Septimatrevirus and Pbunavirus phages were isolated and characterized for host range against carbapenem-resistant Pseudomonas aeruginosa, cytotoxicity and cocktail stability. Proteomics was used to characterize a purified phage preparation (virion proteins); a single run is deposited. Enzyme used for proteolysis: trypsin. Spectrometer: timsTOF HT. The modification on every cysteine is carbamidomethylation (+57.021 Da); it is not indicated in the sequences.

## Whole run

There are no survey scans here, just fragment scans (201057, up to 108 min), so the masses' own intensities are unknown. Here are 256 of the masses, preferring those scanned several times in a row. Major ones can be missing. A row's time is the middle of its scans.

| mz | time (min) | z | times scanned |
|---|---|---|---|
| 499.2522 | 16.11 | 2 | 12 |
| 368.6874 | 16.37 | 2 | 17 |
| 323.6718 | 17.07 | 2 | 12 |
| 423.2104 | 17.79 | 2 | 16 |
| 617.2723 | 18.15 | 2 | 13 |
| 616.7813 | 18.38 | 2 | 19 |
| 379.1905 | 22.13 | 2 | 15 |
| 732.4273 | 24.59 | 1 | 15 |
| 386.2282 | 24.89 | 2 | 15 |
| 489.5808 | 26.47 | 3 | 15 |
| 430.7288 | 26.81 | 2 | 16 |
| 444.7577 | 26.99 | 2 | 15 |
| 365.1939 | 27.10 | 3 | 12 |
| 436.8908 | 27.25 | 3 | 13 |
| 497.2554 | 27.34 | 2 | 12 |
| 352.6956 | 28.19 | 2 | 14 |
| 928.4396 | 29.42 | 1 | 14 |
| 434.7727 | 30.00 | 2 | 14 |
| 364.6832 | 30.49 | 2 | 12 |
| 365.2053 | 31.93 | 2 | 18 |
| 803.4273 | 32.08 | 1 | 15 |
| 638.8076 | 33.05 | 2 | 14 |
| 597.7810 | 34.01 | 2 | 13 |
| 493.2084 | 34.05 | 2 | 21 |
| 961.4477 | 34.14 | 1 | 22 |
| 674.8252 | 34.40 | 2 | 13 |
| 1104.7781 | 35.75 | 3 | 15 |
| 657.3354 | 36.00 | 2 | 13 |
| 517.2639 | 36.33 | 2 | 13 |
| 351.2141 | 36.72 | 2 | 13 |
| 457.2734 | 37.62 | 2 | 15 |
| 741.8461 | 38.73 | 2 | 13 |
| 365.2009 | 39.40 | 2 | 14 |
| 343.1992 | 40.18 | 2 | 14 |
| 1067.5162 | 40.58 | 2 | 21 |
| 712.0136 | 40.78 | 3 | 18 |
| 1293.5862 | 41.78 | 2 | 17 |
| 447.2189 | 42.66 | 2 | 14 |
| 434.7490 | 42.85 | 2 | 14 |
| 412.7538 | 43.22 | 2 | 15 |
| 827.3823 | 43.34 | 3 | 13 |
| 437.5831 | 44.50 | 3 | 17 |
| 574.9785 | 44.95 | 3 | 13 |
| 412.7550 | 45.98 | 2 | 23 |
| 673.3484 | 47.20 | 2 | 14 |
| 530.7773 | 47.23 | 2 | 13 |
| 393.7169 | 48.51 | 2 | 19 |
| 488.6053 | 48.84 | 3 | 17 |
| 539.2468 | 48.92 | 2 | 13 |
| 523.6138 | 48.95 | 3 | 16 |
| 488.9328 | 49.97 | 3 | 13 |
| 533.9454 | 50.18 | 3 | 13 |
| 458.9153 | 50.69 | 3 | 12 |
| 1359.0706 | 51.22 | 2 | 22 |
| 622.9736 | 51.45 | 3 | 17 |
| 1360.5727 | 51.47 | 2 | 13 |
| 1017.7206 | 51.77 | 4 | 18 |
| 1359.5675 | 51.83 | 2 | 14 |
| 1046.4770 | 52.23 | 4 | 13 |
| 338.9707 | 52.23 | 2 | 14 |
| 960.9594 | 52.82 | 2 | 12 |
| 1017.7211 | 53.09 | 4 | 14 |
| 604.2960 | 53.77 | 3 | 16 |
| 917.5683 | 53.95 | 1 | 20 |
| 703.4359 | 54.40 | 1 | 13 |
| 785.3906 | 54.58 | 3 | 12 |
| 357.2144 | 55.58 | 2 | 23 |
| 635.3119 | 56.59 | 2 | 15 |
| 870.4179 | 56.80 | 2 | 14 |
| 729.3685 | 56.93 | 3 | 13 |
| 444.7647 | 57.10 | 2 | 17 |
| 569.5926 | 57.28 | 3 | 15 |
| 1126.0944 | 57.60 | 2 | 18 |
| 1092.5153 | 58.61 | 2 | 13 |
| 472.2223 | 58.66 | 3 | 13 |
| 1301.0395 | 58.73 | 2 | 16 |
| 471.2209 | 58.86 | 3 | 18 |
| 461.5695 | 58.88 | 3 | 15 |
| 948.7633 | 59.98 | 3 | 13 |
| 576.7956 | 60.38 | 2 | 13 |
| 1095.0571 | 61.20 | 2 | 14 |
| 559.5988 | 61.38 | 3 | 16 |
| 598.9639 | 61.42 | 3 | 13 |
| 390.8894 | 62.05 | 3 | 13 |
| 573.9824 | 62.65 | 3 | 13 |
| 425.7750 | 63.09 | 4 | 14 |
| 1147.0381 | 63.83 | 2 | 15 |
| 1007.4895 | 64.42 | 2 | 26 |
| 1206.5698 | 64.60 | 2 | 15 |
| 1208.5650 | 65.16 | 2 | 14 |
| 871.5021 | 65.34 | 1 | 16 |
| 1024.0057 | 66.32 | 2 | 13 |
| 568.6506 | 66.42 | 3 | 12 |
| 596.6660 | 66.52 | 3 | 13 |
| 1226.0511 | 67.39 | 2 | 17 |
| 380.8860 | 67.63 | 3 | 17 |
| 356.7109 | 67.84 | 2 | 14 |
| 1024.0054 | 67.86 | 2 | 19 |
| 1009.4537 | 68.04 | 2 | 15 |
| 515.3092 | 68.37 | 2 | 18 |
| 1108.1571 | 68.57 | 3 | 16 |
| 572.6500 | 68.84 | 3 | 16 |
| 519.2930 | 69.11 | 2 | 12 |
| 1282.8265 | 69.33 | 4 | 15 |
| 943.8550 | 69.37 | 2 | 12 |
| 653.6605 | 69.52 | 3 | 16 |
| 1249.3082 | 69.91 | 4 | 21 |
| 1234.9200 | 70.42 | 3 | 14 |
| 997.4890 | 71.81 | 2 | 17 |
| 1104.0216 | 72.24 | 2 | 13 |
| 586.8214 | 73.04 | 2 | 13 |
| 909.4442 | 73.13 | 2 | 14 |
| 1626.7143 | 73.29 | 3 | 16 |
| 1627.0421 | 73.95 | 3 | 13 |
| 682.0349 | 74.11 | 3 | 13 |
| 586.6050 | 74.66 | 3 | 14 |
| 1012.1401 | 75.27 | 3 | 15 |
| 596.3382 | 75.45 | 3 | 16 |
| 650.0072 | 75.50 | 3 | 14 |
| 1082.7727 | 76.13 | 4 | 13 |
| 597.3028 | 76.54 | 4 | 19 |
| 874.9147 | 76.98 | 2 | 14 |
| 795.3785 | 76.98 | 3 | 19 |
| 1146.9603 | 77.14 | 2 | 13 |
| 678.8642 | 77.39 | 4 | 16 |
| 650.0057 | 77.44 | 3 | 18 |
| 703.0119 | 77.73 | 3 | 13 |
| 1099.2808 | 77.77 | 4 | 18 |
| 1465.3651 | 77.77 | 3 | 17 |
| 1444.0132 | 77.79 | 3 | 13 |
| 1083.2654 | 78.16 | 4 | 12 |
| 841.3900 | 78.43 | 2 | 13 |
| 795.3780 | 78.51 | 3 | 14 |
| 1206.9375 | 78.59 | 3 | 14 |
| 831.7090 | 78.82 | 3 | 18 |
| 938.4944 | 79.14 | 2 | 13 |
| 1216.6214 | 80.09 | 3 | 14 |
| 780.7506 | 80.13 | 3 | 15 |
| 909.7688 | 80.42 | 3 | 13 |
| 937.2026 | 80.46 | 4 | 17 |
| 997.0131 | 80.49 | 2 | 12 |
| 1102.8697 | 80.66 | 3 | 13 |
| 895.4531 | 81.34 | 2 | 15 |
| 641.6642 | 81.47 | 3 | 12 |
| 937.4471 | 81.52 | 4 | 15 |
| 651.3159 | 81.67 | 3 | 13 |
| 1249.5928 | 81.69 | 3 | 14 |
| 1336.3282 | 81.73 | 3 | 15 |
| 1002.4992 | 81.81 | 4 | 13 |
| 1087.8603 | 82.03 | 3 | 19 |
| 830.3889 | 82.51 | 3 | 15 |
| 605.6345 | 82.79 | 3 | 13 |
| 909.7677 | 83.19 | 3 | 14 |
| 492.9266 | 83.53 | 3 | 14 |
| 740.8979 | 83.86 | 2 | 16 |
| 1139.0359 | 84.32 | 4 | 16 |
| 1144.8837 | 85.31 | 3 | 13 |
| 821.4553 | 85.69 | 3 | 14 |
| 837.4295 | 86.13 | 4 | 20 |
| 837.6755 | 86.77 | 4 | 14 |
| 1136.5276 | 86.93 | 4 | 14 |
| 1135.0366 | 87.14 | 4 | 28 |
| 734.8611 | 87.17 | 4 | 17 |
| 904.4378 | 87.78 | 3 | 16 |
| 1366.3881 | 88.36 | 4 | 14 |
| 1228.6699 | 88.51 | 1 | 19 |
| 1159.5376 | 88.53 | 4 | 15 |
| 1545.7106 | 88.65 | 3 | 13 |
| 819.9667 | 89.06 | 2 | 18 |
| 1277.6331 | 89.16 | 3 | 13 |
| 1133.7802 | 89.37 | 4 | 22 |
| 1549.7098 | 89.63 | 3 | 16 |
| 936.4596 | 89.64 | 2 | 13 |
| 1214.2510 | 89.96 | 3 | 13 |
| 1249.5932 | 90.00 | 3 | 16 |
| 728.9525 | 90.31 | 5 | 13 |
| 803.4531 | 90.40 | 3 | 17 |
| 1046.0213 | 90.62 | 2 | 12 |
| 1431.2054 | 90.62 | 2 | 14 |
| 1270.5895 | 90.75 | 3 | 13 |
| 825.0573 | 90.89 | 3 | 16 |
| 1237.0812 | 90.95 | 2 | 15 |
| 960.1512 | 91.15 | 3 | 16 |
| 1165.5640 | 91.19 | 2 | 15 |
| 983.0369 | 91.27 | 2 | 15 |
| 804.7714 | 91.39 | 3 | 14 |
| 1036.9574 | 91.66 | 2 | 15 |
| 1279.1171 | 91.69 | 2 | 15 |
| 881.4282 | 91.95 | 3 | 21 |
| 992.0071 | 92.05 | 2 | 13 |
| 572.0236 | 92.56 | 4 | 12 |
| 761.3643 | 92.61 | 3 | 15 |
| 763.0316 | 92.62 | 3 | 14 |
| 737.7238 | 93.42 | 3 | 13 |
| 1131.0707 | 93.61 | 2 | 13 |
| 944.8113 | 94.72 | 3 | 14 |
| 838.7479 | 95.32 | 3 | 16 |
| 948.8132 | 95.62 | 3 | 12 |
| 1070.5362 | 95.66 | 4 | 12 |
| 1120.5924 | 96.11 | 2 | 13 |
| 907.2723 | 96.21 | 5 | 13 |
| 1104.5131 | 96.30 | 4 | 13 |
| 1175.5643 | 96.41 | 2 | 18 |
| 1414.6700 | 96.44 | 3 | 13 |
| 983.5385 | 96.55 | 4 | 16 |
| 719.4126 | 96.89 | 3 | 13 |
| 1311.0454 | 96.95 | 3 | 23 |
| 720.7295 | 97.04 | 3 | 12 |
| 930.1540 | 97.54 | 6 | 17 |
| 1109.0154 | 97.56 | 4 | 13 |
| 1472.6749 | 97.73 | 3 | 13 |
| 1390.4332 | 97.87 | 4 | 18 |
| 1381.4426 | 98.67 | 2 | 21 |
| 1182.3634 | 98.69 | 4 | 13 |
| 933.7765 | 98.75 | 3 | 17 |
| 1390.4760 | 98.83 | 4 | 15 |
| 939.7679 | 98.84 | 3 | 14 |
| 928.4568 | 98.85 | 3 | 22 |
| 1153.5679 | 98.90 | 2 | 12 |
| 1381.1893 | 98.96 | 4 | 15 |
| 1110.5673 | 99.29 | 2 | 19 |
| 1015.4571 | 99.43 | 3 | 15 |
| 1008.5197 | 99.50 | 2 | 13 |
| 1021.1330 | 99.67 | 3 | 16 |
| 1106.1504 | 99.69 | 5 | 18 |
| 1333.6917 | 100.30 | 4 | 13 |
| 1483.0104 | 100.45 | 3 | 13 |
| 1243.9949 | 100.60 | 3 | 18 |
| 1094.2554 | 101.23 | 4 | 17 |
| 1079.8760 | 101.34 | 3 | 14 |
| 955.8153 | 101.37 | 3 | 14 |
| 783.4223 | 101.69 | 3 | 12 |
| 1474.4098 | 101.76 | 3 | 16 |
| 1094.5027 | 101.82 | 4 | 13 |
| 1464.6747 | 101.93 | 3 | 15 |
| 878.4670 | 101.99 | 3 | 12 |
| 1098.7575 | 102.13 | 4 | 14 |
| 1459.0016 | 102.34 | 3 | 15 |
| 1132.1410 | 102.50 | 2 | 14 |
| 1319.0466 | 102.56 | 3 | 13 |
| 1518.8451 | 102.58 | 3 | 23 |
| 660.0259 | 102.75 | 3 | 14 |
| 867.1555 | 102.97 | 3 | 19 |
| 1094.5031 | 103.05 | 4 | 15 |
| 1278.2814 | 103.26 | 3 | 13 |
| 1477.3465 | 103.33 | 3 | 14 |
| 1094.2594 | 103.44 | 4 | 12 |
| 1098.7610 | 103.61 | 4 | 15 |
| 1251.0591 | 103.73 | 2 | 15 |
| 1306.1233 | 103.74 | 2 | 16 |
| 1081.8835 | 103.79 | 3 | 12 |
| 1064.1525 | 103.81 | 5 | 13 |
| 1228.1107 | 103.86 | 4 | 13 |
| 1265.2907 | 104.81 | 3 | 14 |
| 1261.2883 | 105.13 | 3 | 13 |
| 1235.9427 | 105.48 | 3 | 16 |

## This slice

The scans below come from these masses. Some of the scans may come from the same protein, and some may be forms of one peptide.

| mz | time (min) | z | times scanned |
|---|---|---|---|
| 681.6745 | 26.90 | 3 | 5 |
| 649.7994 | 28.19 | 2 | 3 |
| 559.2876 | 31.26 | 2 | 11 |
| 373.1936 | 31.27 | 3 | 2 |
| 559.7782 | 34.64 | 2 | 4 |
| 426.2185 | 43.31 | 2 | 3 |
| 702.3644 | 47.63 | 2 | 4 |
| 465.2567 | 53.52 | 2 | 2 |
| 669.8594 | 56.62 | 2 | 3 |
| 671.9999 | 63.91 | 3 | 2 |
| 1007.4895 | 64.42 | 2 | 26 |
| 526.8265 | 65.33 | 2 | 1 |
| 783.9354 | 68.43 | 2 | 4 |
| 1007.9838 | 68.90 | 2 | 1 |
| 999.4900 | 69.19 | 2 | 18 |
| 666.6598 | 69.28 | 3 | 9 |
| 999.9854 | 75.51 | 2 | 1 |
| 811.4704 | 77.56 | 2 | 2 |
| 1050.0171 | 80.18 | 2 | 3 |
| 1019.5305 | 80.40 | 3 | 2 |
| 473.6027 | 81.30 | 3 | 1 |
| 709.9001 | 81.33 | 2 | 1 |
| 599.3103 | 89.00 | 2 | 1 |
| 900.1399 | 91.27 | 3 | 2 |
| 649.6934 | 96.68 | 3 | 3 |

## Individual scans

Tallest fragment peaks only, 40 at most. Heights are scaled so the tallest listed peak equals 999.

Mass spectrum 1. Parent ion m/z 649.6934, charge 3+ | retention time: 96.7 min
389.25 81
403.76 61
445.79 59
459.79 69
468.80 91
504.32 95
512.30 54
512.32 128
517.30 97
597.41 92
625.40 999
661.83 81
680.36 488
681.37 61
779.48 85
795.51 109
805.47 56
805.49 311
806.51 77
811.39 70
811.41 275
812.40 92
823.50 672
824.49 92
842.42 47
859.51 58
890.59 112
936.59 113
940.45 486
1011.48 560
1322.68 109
Putative peptide: RLELLPTIAEMYEQLK
Assignment confidence: 0.99
Annotation: [(517.30, "y4"), (680.36, "y5"), (811.41, "y6"), (940.45, "y7"), (1011.48, "y8"), (1322.68, "y11"), (661.83, "y11++"), (512.32, "b4"), (625.40, "b5"), (823.50, "b7"), (936.59, "b8"), (468.80, "b8++"), (504.32, "b9++"), (805.49, "b7-H2O"), (459.79, "b8-H2O++"), (597.41, "a5"), (795.51, "a7")]

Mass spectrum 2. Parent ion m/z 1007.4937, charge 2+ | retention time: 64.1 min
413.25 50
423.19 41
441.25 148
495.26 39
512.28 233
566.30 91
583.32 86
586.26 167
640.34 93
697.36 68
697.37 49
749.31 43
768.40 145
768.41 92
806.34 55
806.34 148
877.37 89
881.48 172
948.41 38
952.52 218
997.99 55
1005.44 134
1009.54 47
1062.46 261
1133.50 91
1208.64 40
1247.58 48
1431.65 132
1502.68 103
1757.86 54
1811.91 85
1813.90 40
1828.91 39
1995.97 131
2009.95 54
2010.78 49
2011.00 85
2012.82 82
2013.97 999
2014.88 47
Putative peptide: NAALAAAGGALAGGAAGYYM(ox)EK
Assignment confidence: 0.99
Annotation: [(423.19, "y3"), (586.26, "y4"), (749.31, "y5"), (806.34, "y6"), (877.37, "y7"), (948.41, "y8"), (1005.44, "y9"), (1062.46, "y10"), (1133.50, "y11"), (1431.65, "y15"), (1502.68, "y16"), (1757.86, "y19"), (1828.91, "y20"), (441.25, "b5"), (512.28, "b6"), (583.32, "b7"), (640.34, "b8"), (697.36, "b9"), (768.40, "b10"), (881.48, "b11"), (952.52, "b12"), (1009.54, "b13"), (1208.64, "b16"), (495.26, "b6-NH3"), (566.30, "b7-NH3"), (413.25, "a5"), (2013.97, "precursor")]

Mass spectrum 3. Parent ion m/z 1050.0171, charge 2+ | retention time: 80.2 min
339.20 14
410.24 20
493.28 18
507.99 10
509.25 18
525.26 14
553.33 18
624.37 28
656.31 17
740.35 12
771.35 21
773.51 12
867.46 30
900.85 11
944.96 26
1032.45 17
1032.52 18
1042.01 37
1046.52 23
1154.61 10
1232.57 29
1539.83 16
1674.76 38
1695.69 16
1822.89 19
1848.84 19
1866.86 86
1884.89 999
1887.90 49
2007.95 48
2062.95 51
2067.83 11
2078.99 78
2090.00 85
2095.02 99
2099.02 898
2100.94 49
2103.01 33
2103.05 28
Putative peptide: TIPLQADQSLNFDFNGYR
Assignment confidence: 0.99
Annotation: [(509.25, "y4"), (656.31, "y5"), (771.35, "y6"), (1032.45, "y8"), (1232.57, "y10"), (1674.76, "y14"), (1884.89, "y16"), (553.33, "b5"), (624.37, "b6"), (867.46, "b8"), (1866.86, "y16-H2O"), (2099.02, "precursor"), (339.20, "int(PLQ)"), (410.24, "int(PLQA)")]

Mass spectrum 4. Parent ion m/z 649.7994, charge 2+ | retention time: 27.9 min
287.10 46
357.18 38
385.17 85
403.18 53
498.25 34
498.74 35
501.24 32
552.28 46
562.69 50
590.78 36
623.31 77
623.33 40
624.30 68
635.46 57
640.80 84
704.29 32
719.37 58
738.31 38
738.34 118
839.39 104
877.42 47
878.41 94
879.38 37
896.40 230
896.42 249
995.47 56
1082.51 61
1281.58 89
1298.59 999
Putative peptide: TDSVGTDAYNQK
Assignment confidence: 0.99
Annotation: [(552.28, "y4"), (623.31, "y5"), (738.34, "y6"), (839.39, "y7"), (896.42, "y8"), (995.47, "y9"), (498.25, "y9++"), (1082.51, "y10"), (403.18, "b4"), (878.41, "y8-H2O"), (879.38, "y8-NH3"), (385.17, "b4-H2O"), (640.80, "precursor-H2O++"), (1298.59, "precursor")]

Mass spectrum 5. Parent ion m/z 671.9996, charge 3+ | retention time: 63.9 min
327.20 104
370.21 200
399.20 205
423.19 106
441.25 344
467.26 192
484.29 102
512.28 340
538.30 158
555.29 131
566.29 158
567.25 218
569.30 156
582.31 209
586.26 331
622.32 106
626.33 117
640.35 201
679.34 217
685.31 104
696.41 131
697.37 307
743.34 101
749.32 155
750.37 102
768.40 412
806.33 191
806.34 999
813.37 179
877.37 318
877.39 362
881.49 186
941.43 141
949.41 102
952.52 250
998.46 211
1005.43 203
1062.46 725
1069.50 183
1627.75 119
Same neutral mass as scan 2, in a different charge state and at about the same time. The peaks in common include that scan's b12, y3, y4, y5, y6, y7, y9 and y10.
Putative peptide: NAALAAAGGALAGGAAGYYM(ox)EK
Assignment confidence: 0.99
Annotation: [(423.19, "y3"), (586.26, "y4"), (749.32, "y5"), (806.34, "y6"), (877.39, "y7"), (1005.43, "y9"), (1062.46, "y10"), (567.25, "y11++"), (370.21, "b4"), (441.25, "b5"), (512.28, "b6"), (640.35, "b8"), (697.37, "b9"), (768.40, "b10"), (881.49, "b11"), (952.52, "b12"), (998.46, "y10-CH4SO"), (1069.50, "y11-CH4SO"), (743.34, "y16-NH3++"), (1627.75, "y18-NH3"), (566.29, "b7-NH3"), (484.29, "a6"), (327.20, "int(AALA)")]

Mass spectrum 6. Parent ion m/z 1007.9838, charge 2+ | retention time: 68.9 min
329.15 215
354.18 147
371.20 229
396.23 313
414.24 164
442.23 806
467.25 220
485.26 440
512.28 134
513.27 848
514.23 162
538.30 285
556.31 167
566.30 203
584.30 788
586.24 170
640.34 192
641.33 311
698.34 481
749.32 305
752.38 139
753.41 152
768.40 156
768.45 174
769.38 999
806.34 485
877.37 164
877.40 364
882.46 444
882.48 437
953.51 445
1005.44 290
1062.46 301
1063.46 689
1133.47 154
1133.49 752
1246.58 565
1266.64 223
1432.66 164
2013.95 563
Against scan 5, the neutral mass is about 0.98 Da heavier. Shared peaks include scan 5's y4, y5, y6, y7, y9 and y10. Shifted by that mass: scan 5's b5 to 442.23, b6 to 513.27, b8 to 641.33, b9 to 698.34, b10 to 769.38.
Putative peptide: N(deam)AALAAAGGALAGGAAGYYM(ox)EK
Assignment confidence: 0.98
Annotation: [(586.24, "y4"), (749.32, "y5"), (806.34, "y6"), (877.37, "y7"), (1005.44, "y9"), (1062.46, "y10"), (1133.49, "y11"), (1246.58, "y12"), (371.20, "b4"), (442.23, "b5"), (513.27, "b6"), (584.30, "b7"), (641.33, "b8"), (698.34, "b9"), (769.38, "b10"), (882.46, "b11"), (953.51, "b12"), (1266.64, "b17"), (566.30, "b7-H2O")]

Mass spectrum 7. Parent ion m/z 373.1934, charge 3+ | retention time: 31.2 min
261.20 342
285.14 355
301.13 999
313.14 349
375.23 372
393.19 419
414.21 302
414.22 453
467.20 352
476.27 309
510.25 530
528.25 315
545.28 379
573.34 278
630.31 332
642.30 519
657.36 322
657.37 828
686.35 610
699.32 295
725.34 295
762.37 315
Putative peptide: YHLGGNTEVK
Assignment confidence: 0.98
Annotation: [(375.23, "y3"), (476.27, "y4"), (301.13, "b2"), (414.21, "b3"), (528.25, "b5"), (642.30, "b6"), (630.31, "y6-NH3"), (686.35, "y7-H2O"), (510.25, "b5-H2O"), (313.14, "b6-NH3++"), (725.34, "b7-H2O")]

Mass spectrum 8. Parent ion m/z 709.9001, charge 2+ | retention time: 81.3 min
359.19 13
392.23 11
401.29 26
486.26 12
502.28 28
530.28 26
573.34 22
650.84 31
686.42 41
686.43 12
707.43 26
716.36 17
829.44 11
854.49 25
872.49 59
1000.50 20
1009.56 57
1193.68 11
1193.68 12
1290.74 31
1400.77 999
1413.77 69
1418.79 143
Putative peptide: QPALHWLGDLIR
Assignment confidence: 0.99
Annotation: [(401.29, "y3"), (573.34, "y5"), (686.42, "y6"), (872.49, "y7"), (1009.56, "y8"), (1193.68, "y10"), (1290.74, "y11"), (854.49, "y7-H2O"), (392.23, "b4-H2O"), (530.28, "b5-NH3"), (716.36, "b6-NH3"), (829.44, "b7-NH3"), (1000.50, "b9-H2O"), (1418.79, "precursor")]

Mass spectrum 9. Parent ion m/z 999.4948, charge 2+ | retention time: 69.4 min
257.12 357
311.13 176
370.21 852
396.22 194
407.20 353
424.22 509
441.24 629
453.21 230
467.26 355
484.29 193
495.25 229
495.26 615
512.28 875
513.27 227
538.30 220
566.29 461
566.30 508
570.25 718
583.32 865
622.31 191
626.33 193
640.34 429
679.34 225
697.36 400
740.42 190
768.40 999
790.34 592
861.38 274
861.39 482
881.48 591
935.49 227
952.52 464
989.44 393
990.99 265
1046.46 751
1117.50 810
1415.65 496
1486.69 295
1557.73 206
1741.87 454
Against scan 2, the neutral mass is about 16.00 Da lighter. The peaks in common include scan 2's b5, b6, b7, b8, b9, b10, b11 and b12. Moved by the same mass: that scan's y4 to 570.25, y6 to 790.34, y7 to 861.38, y9 to 989.44, y10 to 1046.46.
Putative peptide: NAALAAAGGALAGGAAGYYMEK
Assignment confidence: 0.99
Annotation: [(407.20, "y3"), (570.25, "y4"), (790.34, "y6"), (861.38, "y7"), (989.44, "y9"), (1046.46, "y10"), (1117.50, "y11"), (1415.65, "y15"), (1486.69, "y16"), (1557.73, "y17"), (1741.87, "y19"), (257.12, "b3"), (370.21, "b4"), (441.24, "b5"), (512.28, "b6"), (583.32, "b7"), (640.34, "b8"), (697.36, "b9"), (768.40, "b10"), (881.48, "b11"), (952.52, "b12"), (424.22, "b5-NH3"), (495.26, "b6-NH3"), (566.29, "b7-NH3"), (935.49, "b12-NH3"), (990.99, "precursor-NH3++")]

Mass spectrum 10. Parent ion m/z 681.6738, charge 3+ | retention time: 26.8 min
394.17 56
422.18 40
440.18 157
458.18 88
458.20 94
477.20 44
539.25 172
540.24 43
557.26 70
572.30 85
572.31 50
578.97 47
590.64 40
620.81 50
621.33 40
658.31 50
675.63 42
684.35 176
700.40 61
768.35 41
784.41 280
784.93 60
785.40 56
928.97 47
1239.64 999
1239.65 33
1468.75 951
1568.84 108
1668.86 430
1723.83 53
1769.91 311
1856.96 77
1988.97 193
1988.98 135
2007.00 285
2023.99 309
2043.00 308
Putative peptide: EGSTTVTQPADQQKPEAQK
Assignment confidence: 0.99
Annotation: [(572.30, "y5"), (700.40, "y6"), (1239.64, "y11"), (684.35, "y12++"), (1468.75, "y13"), (784.41, "y14++"), (1668.86, "y15"), (1769.91, "y16"), (1856.96, "y17"), (928.97, "y17++"), (458.18, "b5-H2O"), (557.26, "b6-H2O"), (658.31, "b7-H2O"), (2043.00, "precursor")]

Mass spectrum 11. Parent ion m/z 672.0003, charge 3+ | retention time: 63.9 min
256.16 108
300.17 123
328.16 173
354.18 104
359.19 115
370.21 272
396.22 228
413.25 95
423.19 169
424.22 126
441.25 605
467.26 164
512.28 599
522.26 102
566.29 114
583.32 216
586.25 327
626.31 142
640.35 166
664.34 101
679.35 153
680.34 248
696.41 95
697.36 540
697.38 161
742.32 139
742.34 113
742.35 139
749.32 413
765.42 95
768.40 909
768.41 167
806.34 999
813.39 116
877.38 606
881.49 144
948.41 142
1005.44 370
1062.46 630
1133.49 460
The same precursor as scan 5 and at about the same time. Shared peaks include scan 5's b11, y3, y4, y5, y6, y7, y9 and y10.
Putative peptide: NAALAAAGGALAGGAAGYYM(ox)EK
Assignment confidence: 0.99
Annotation: [(423.19, "y3"), (586.25, "y4"), (749.32, "y5"), (806.34, "y6"), (877.38, "y7"), (948.41, "y8"), (1005.44, "y9"), (1062.46, "y10"), (1133.49, "y11"), (370.21, "b4"), (441.25, "b5"), (512.28, "b6"), (583.32, "b7"), (640.35, "b8"), (697.36, "b9"), (768.40, "b10"), (881.49, "b11"), (359.19, "y3-CH4SO"), (522.26, "y4-CH4SO"), (742.34, "y6-CH4SO"), (424.22, "b5-NH3"), (679.35, "b9-H2O"), (680.34, "b9-NH3"), (413.25, "a5")]

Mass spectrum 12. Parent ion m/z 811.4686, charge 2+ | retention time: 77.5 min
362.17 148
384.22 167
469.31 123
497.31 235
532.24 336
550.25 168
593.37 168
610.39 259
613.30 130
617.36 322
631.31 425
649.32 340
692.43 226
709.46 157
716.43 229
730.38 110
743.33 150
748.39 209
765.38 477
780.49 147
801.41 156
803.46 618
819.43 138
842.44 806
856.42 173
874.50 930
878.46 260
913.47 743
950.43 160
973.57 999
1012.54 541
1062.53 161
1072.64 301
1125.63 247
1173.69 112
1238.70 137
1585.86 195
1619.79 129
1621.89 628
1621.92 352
Putative peptide: LGNVLLVAPADEIAAR
Assignment confidence: 0.90
Annotation: [(842.44, "y8"), (913.47, "y9"), (1012.54, "y10"), (1125.63, "y11"), (1238.70, "y12"), (384.22, "b4"), (497.31, "b5"), (610.39, "b6"), (709.46, "b7"), (780.49, "b8"), (593.37, "b6-NH3"), (692.43, "b7-NH3"), (469.31, "a5"), (1621.92, "precursor")]

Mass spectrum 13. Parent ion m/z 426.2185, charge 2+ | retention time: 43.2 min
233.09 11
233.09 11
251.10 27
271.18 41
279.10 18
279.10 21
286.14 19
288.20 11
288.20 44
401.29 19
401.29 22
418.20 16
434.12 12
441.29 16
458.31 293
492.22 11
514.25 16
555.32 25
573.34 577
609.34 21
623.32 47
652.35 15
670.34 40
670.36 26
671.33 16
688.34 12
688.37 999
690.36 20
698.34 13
Putative peptide: YDDGILR
Assignment confidence: 0.99
Annotation: [(288.20, "y2"), (401.29, "y3"), (458.31, "y4"), (573.34, "y5"), (688.37, "y6"), (279.10, "b2"), (271.18, "y2-NH3"), (441.29, "y4-NH3"), (555.32, "y5-H2O"), (670.36, "y6-H2O"), (671.33, "y6-NH3"), (251.10, "a2"), (286.14, "int(DGI)")]

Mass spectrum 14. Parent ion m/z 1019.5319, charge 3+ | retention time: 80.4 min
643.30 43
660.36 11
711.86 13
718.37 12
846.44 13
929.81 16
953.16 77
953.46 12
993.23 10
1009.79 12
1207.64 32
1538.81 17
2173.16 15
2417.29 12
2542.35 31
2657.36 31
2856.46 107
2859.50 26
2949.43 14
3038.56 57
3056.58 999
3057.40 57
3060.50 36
Putative peptide: SIAQDQPGSPTVALGLSN(deam)GQVLVFQHTYK
Assignment confidence: 0.85
Annotation: [(660.36, "y11++"), (846.44, "y15++"), (2173.16, "y20"), (1207.64, "y23++"), (2542.35, "y24"), (2657.36, "y25"), (2856.46, "y27"), (643.30, "b6"), (3056.58, "precursor")]

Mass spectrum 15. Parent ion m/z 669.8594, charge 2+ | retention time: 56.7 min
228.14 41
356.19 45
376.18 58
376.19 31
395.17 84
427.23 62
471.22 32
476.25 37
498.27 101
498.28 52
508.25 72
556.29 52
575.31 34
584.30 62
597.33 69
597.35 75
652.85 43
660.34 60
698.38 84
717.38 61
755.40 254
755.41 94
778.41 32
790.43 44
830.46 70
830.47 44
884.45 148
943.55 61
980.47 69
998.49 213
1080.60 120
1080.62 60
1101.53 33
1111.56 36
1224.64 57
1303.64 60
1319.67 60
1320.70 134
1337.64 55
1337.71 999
Putative peptide: ININEGTVAAISH
Assignment confidence: 0.99
Annotation: [(356.19, "y3"), (427.23, "y4"), (498.27, "y5"), (597.33, "y6"), (698.38, "y7"), (755.40, "y8"), (884.45, "y9"), (998.49, "y10"), (1111.56, "y11"), (556.29, "y11++"), (228.14, "b2"), (584.30, "b5"), (980.47, "y10-H2O"), (471.22, "int(NINE)")]

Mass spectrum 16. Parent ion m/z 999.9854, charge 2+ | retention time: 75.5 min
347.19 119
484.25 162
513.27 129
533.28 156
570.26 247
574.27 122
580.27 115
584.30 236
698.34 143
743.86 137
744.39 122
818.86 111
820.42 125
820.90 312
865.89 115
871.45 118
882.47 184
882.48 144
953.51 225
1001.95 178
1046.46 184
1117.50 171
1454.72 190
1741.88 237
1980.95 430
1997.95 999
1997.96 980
Relative to scan 9, the neutral mass is about 0.98 Da heavier. Shared peaks include that scan's y4, y10, y11 and y19. Moved by the same mass: that scan's b6 to 513.27, b7 to 584.30, b9 to 698.34, b11 to 882.47, b12 to 953.51.
Putative peptide: N(deam)AALAAAGGALAGGAAGYYMEK
Assignment confidence: 0.85
Annotation: [(570.26, "y4"), (1046.46, "y10"), (1117.50, "y11"), (743.86, "y16++"), (1741.88, "y19"), (513.27, "b6"), (584.30, "b7"), (698.34, "b9"), (882.47, "b11"), (953.51, "b12")]

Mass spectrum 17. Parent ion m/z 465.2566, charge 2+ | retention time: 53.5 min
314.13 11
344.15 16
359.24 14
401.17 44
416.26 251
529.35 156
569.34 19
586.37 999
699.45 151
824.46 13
Putative peptide: DDIGLGIAR
Assignment confidence: 0.99
Annotation: [(359.24, "y3"), (416.26, "y4"), (529.35, "y5"), (586.37, "y6"), (699.45, "y7"), (344.15, "b3"), (401.17, "b4"), (569.34, "y6-NH3")]

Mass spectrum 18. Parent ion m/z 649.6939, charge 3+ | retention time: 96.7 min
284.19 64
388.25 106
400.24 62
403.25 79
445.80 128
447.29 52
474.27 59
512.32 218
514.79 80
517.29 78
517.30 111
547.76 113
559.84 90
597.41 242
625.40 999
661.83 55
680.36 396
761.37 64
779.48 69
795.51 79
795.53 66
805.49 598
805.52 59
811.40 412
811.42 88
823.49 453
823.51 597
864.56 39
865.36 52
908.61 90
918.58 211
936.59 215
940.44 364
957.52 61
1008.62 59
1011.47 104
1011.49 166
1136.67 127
Same precursor as scan 1 and at about the same time. The peaks in common include that scan's b7, b8, y4, y5, y6, y7, y8 and y11++.
Putative peptide: RLELLPTIAEMYEQLK
Assignment confidence: 0.99
Annotation: [(388.25, "y3"), (517.30, "y4"), (680.36, "y5"), (811.40, "y6"), (940.44, "y7"), (1011.49, "y8"), (661.83, "y11++"), (512.32, "b4"), (625.40, "b5"), (823.51, "b7"), (936.59, "b8"), (1136.67, "b10"), (805.49, "b7-H2O"), (403.25, "b7-H2O++"), (918.58, "b8-H2O"), (559.84, "b10-H2O++"), (597.41, "a5"), (795.51, "a7")]

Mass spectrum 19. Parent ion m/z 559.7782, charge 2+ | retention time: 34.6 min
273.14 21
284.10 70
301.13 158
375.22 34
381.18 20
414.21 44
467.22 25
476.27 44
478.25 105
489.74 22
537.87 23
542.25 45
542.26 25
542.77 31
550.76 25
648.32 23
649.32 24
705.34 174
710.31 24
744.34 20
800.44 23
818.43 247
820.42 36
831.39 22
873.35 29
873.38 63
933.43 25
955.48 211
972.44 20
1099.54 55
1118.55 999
Relative to scan 7, the neutral mass is about 0.98 Da heavier. The peaks in common include that scan's b2, b3, y3 and y4.
Putative peptide: YHLGGN(deam)TEVK
Assignment confidence: 0.95
Annotation: [(375.22, "y3"), (476.27, "y4"), (648.32, "y6"), (705.34, "y7"), (818.43, "y8"), (955.48, "y9"), (478.25, "y9++"), (301.13, "b2"), (414.21, "b3"), (744.34, "b7"), (873.38, "b8"), (972.44, "b9"), (273.14, "a2"), (1118.55, "precursor")]

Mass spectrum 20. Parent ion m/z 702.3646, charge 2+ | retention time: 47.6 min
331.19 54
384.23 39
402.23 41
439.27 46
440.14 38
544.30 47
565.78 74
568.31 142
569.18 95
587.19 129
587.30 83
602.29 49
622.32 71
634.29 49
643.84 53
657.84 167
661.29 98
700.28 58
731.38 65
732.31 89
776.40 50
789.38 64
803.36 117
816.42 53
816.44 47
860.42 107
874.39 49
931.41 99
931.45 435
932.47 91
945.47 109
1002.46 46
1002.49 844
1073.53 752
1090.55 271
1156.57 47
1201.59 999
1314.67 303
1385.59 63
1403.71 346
Putative peptide: AAKPAEYEAAAQIA
Assignment confidence: 0.99
Annotation: [(331.19, "y3"), (402.23, "y4"), (544.30, "y6"), (439.27, "b5"), (568.31, "b6"), (731.38, "b7"), (860.42, "b8"), (931.45, "b9"), (1002.49, "b10"), (1073.53, "b11"), (1201.59, "b12"), (1314.67, "b13"), (657.84, "b13++"), (384.23, "y4-H2O"), (622.32, "y12-H2O++"), (1403.71, "precursor")]

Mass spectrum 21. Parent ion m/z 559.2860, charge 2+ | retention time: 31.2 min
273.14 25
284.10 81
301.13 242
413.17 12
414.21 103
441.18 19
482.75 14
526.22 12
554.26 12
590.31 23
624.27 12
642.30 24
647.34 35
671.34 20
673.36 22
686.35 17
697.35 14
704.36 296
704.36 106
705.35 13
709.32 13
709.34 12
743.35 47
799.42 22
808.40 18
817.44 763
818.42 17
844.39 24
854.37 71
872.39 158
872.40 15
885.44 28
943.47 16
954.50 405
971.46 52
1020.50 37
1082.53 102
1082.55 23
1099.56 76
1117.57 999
The same neutral mass as scan 7, at another charge and at about the same time. Shared peaks include that scan's b2, b3 and b6.
Putative peptide: YHLGGNTEVK
Assignment confidence: 0.99
Annotation: [(590.31, "y5"), (647.34, "y6"), (704.36, "y7"), (817.44, "y8"), (954.50, "y9"), (301.13, "b2"), (414.21, "b3"), (642.30, "b6"), (743.35, "b7"), (872.39, "b8"), (971.46, "b9"), (686.35, "y7-H2O"), (799.42, "y8-H2O"), (854.37, "b8-H2O"), (273.14, "a2"), (844.39, "a8"), (943.47, "a9"), (1117.57, "precursor")]

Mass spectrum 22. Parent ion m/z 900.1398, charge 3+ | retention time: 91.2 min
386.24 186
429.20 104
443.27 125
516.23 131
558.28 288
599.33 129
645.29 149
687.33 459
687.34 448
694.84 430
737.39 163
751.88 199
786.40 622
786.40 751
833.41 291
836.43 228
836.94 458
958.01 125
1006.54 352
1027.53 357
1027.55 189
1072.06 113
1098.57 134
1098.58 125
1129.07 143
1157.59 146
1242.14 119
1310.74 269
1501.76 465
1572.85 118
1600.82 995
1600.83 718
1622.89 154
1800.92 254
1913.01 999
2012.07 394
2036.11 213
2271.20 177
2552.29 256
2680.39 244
Putative peptide: DLAESFGLDKPSGALVAQLVEDGPAAK
Assignment confidence: 0.99
Annotation: [(386.24, "y4"), (443.27, "y5"), (558.28, "y6"), (687.33, "y7"), (786.40, "y8"), (1027.55, "y10"), (1098.58, "y11"), (599.33, "y12++"), (1310.74, "y13"), (1622.89, "y17"), (2036.11, "y21"), (429.20, "b4"), (516.23, "b5"), (833.41, "b8"), (694.84, "b14++"), (1501.76, "b15"), (1600.82, "b16"), (836.43, "b17++"), (1913.01, "b19"), (2012.07, "b20"), (1006.54, "b20++"), (2552.29, "b26"), (645.29, "b6-H2O")]

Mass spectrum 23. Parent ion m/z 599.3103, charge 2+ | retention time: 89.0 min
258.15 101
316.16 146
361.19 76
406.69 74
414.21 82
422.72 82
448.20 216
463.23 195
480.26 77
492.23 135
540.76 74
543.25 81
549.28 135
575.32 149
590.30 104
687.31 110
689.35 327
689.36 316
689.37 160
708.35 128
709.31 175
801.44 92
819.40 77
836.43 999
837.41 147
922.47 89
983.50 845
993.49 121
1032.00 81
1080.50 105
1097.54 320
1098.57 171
Putative peptide: VNFFNWLEK via the M+1 peak
Assignment confidence: 0.99
Annotation: [(575.32, "y4"), (689.36, "y5"), (836.43, "y6"), (983.50, "y7"), (1097.54, "y8"), (549.28, "y8++"), (361.19, "b3"), (258.15, "y2-H2O"), (819.40, "y6-NH3"), (540.76, "y8-NH3++"), (590.30, "precursor-NH3++"), (414.21, "int(NWL)"), (448.20, "int(FNW)"), (543.25, "int(NWLE)")]

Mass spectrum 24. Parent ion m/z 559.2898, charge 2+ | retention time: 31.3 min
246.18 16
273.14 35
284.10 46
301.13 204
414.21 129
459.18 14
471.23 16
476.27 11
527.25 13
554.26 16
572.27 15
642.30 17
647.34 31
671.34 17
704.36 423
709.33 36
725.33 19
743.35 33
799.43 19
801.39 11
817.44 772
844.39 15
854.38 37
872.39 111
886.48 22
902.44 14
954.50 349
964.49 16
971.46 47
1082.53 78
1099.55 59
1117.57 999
Same neutral mass as scan 7, in a different charge state and at about the same time. Shared peaks include that scan's b2, b3, b6 and y4.
Putative peptide: YHLGGNTEVK
Assignment confidence: 0.99
Annotation: [(246.18, "y2"), (476.27, "y4"), (647.34, "y6"), (704.36, "y7"), (817.44, "y8"), (954.50, "y9"), (301.13, "b2"), (414.21, "b3"), (471.23, "b4"), (642.30, "b6"), (743.35, "b7"), (872.39, "b8"), (971.46, "b9"), (799.43, "y8-H2O"), (725.33, "b7-H2O"), (854.38, "b8-H2O"), (273.14, "a2"), (844.39, "a8"), (1117.57, "precursor")]

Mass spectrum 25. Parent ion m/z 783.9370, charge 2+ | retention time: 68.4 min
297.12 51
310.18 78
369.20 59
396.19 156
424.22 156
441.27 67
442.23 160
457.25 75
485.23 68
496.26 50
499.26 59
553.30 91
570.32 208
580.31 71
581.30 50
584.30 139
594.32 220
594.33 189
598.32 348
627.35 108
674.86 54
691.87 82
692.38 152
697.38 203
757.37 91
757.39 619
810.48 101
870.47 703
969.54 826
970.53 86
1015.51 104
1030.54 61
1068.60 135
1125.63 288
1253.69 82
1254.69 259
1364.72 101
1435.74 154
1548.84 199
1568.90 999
Putative peptide: LAEQGVVIYGINYK
Assignment confidence: 0.99
Annotation: [(310.18, "y2"), (424.22, "y3"), (594.32, "y5"), (757.39, "y6"), (870.47, "y7"), (969.54, "y8"), (1068.60, "y9"), (1125.63, "y10"), (1253.69, "y11"), (627.35, "y11++"), (691.87, "y12++"), (442.23, "b4"), (499.26, "b5"), (598.32, "b6"), (697.38, "b7"), (810.48, "b8"), (1364.72, "y12-H2O"), (1435.74, "y13-H2O"), (580.31, "b6-H2O"), (581.30, "b6-NH3"), (570.32, "a6")]

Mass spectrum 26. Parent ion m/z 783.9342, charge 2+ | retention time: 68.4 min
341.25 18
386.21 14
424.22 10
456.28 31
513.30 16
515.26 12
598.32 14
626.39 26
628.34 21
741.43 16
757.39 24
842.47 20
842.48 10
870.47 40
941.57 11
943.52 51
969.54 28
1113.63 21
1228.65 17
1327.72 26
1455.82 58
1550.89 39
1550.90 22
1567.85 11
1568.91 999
Same precursor as scan 25 and at about the same time. The peaks in common include scan 25's b6, y3, y6, y7 and y8.
Putative peptide: LAEQGVVIYGINYK
Assignment confidence: 0.90
Annotation: [(424.22, "y3"), (757.39, "y6"), (870.47, "y7"), (969.54, "y8"), (598.32, "b6")]

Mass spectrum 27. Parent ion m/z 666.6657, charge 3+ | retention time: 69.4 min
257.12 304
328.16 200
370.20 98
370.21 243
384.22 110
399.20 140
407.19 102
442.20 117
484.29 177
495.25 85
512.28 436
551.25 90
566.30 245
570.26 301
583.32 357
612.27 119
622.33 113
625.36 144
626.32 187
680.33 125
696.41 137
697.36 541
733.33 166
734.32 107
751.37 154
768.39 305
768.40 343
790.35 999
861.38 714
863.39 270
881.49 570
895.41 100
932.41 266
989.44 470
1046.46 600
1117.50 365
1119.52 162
The same neutral mass as scan 9, in a different charge state and at about the same time. Shared peaks include that scan's b10, b11, y4, y6, y7, y9, y10 and y11.
Putative peptide: NAALAAAGGALAGGAAGYYMEK
Assignment confidence: 0.99
Annotation: [(570.26, "y4"), (733.33, "y5"), (790.35, "y6"), (861.38, "y7"), (932.41, "y8"), (989.44, "y9"), (1046.46, "y10"), (1117.50, "y11"), (257.12, "b3"), (370.21, "b4"), (512.28, "b6"), (583.32, "b7"), (697.36, "b9"), (768.40, "b10"), (881.49, "b11"), (495.25, "b6-NH3"), (566.30, "b7-NH3"), (622.33, "b8-H2O"), (680.33, "b9-NH3"), (751.37, "b10-NH3"), (484.29, "a6")]

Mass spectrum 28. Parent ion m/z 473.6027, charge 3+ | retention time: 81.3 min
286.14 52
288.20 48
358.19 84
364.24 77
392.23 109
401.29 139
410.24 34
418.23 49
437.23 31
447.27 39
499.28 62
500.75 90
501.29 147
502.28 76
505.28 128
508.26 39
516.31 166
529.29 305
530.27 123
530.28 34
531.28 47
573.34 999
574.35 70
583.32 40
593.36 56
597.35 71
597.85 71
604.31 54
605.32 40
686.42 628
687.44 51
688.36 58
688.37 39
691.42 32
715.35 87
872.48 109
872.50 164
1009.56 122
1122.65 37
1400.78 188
The same neutral mass as scan 8, at another charge and at about the same time. The peaks in common include scan 8's y3, y5, y6, y7 and y8.
Putative peptide: QPALHWLGDLIR
Assignment confidence: 0.99
Annotation: [(288.20, "y2"), (401.29, "y3"), (516.31, "y4"), (573.34, "y5"), (686.42, "y6"), (872.50, "y7"), (1009.56, "y8"), (505.28, "y8++"), (1122.65, "y9"), (597.35, "y10++"), (410.24, "b4"), (499.28, "y4-NH3"), (392.23, "b4-H2O"), (529.29, "b5-H2O"), (530.27, "b5-NH3"), (358.19, "b6-H2O++"), (500.75, "b9-H2O++"), (286.14, "int(LGD)"), (437.23, "int(LHW)"), (508.26, "int(ALHW)"), (605.32, "int(PALHW)")]

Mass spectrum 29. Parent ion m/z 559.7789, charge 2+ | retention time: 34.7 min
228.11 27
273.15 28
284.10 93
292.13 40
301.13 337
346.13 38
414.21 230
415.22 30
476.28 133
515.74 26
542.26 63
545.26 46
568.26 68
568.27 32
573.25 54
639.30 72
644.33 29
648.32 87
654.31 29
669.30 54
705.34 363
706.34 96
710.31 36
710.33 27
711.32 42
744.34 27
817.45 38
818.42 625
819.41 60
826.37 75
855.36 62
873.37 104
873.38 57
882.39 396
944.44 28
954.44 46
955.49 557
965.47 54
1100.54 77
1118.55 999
The same precursor as scan 19 and at about the same time. Shared peaks include that scan's b3, b7, b8, y4, y6, y7, y8 and y9.
Putative peptide: YHLGGN(deam)TEVK
Assignment confidence: 0.98
Annotation: [(476.28, "y4"), (648.32, "y6"), (705.34, "y7"), (818.42, "y8"), (955.49, "y9"), (301.13, "b2"), (414.21, "b3"), (744.34, "b7"), (873.37, "b8"), (855.36, "b8-H2O"), (954.44, "b9-H2O"), (1118.55, "precursor"), (346.13, "int(N(deam)TE)")]

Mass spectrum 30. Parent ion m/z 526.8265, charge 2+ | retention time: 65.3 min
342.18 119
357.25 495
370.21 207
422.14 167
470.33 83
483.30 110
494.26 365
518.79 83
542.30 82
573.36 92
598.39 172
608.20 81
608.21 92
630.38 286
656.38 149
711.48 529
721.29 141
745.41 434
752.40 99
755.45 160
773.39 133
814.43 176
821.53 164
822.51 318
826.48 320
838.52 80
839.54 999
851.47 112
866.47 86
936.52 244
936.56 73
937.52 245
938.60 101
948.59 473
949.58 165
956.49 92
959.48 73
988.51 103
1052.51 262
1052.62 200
Putative peptide: NVQLQIPLK
Assignment confidence: 0.99
Annotation: [(357.25, "y3"), (470.33, "y4"), (598.39, "y5"), (711.48, "y6"), (839.54, "y7"), (938.60, "y8"), (342.18, "b3"), (822.51, "y7-NH3"), (370.21, "int(QLQ)"), (483.30, "int(QLQI)")]

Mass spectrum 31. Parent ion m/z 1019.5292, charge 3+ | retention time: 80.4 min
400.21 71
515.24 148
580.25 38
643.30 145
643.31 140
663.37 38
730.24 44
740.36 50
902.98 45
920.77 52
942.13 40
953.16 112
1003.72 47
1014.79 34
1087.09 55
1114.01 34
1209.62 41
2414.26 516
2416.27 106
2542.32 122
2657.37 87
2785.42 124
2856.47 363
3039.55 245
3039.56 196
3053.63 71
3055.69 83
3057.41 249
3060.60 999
The same precursor as scan 14 and at about the same time. Shared peaks include that scan's b6, y24, y25 and y27.
Putative peptide: SIAQDQPGSPTVALGLSN(deam)GQVLVFQHTYK
Assignment confidence: 0.60
Annotation: [(902.98, "y16++"), (1087.09, "y20++"), (2414.26, "y23"), (2542.32, "y24"), (2657.37, "y25"), (2785.42, "y26"), (2856.47, "y27"), (400.21, "b4"), (515.24, "b5"), (643.31, "b6"), (740.36, "b7")]

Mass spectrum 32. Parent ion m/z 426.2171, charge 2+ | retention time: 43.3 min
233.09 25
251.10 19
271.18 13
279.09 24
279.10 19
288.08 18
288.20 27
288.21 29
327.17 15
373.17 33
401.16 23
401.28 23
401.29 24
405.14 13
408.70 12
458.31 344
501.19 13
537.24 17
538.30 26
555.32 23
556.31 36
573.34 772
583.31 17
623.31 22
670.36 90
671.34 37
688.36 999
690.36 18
The same precursor as scan 13 and at about the same time. Recurring here: that scan's b2, y2, y3, y4, y5 and y6.
Putative peptide: YDDGILR
Assignment confidence: 0.99
Annotation: [(288.20, "y2"), (401.28, "y3"), (458.31, "y4"), (573.34, "y5"), (688.36, "y6"), (279.10, "b2"), (271.18, "y2-NH3"), (555.32, "y5-H2O"), (556.31, "y5-NH3"), (670.36, "y6-H2O"), (671.34, "y6-NH3"), (251.10, "a2"), (288.08, "int(DDG)"), (401.16, "int(DDGI)")]

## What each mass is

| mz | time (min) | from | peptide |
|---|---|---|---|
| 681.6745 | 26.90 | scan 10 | EGSTTVTQPADQQKPEAQK |
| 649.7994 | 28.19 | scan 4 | TDSVGTDAYNQK |
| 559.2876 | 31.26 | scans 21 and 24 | YHLGGNTEVK |
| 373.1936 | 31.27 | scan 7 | YHLGGNTEVK |
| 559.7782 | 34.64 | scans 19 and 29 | YHLGGN(deam)TEVK |
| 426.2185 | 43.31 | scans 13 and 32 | YDDGILR |
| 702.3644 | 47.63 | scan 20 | AAKPAEYEAAAQIA |
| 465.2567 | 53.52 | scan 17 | DDIGLGIAR |
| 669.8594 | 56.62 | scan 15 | ININEGTVAAISH |
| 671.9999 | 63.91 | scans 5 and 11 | NAALAAAGGALAGGAAGYYM(ox)EK |
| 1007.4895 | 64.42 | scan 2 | NAALAAAGGALAGGAAGYYM(ox)EK |
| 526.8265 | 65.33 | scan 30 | NVQLQIPLK |
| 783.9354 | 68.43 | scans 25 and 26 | LAEQGVVIYGINYK |
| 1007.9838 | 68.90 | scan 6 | N(deam)AALAAAGGALAGGAAGYYM(ox)EK |
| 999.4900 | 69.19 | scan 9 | NAALAAAGGALAGGAAGYYMEK |
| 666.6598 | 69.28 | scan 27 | NAALAAAGGALAGGAAGYYMEK |
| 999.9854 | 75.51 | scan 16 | N(deam)AALAAAGGALAGGAAGYYMEK |
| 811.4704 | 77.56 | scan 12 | LGNVLLVAPADEIAAR |
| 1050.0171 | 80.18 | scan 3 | TIPLQADQSLNFDFNGYR |
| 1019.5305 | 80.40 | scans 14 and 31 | SIAQDQPGSPTVALGLSN(deam)GQVLVFQHTYK |
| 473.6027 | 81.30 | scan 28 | QPALHWLGDLIR |
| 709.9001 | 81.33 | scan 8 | QPALHWLGDLIR |
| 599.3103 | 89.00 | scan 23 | VNFFNWLEK via the M+1 peak |
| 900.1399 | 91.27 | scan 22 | DLAESFGLDKPSGALVAQLVEDGPAAK |
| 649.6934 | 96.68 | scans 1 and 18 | RLELLPTIAEMYEQLK |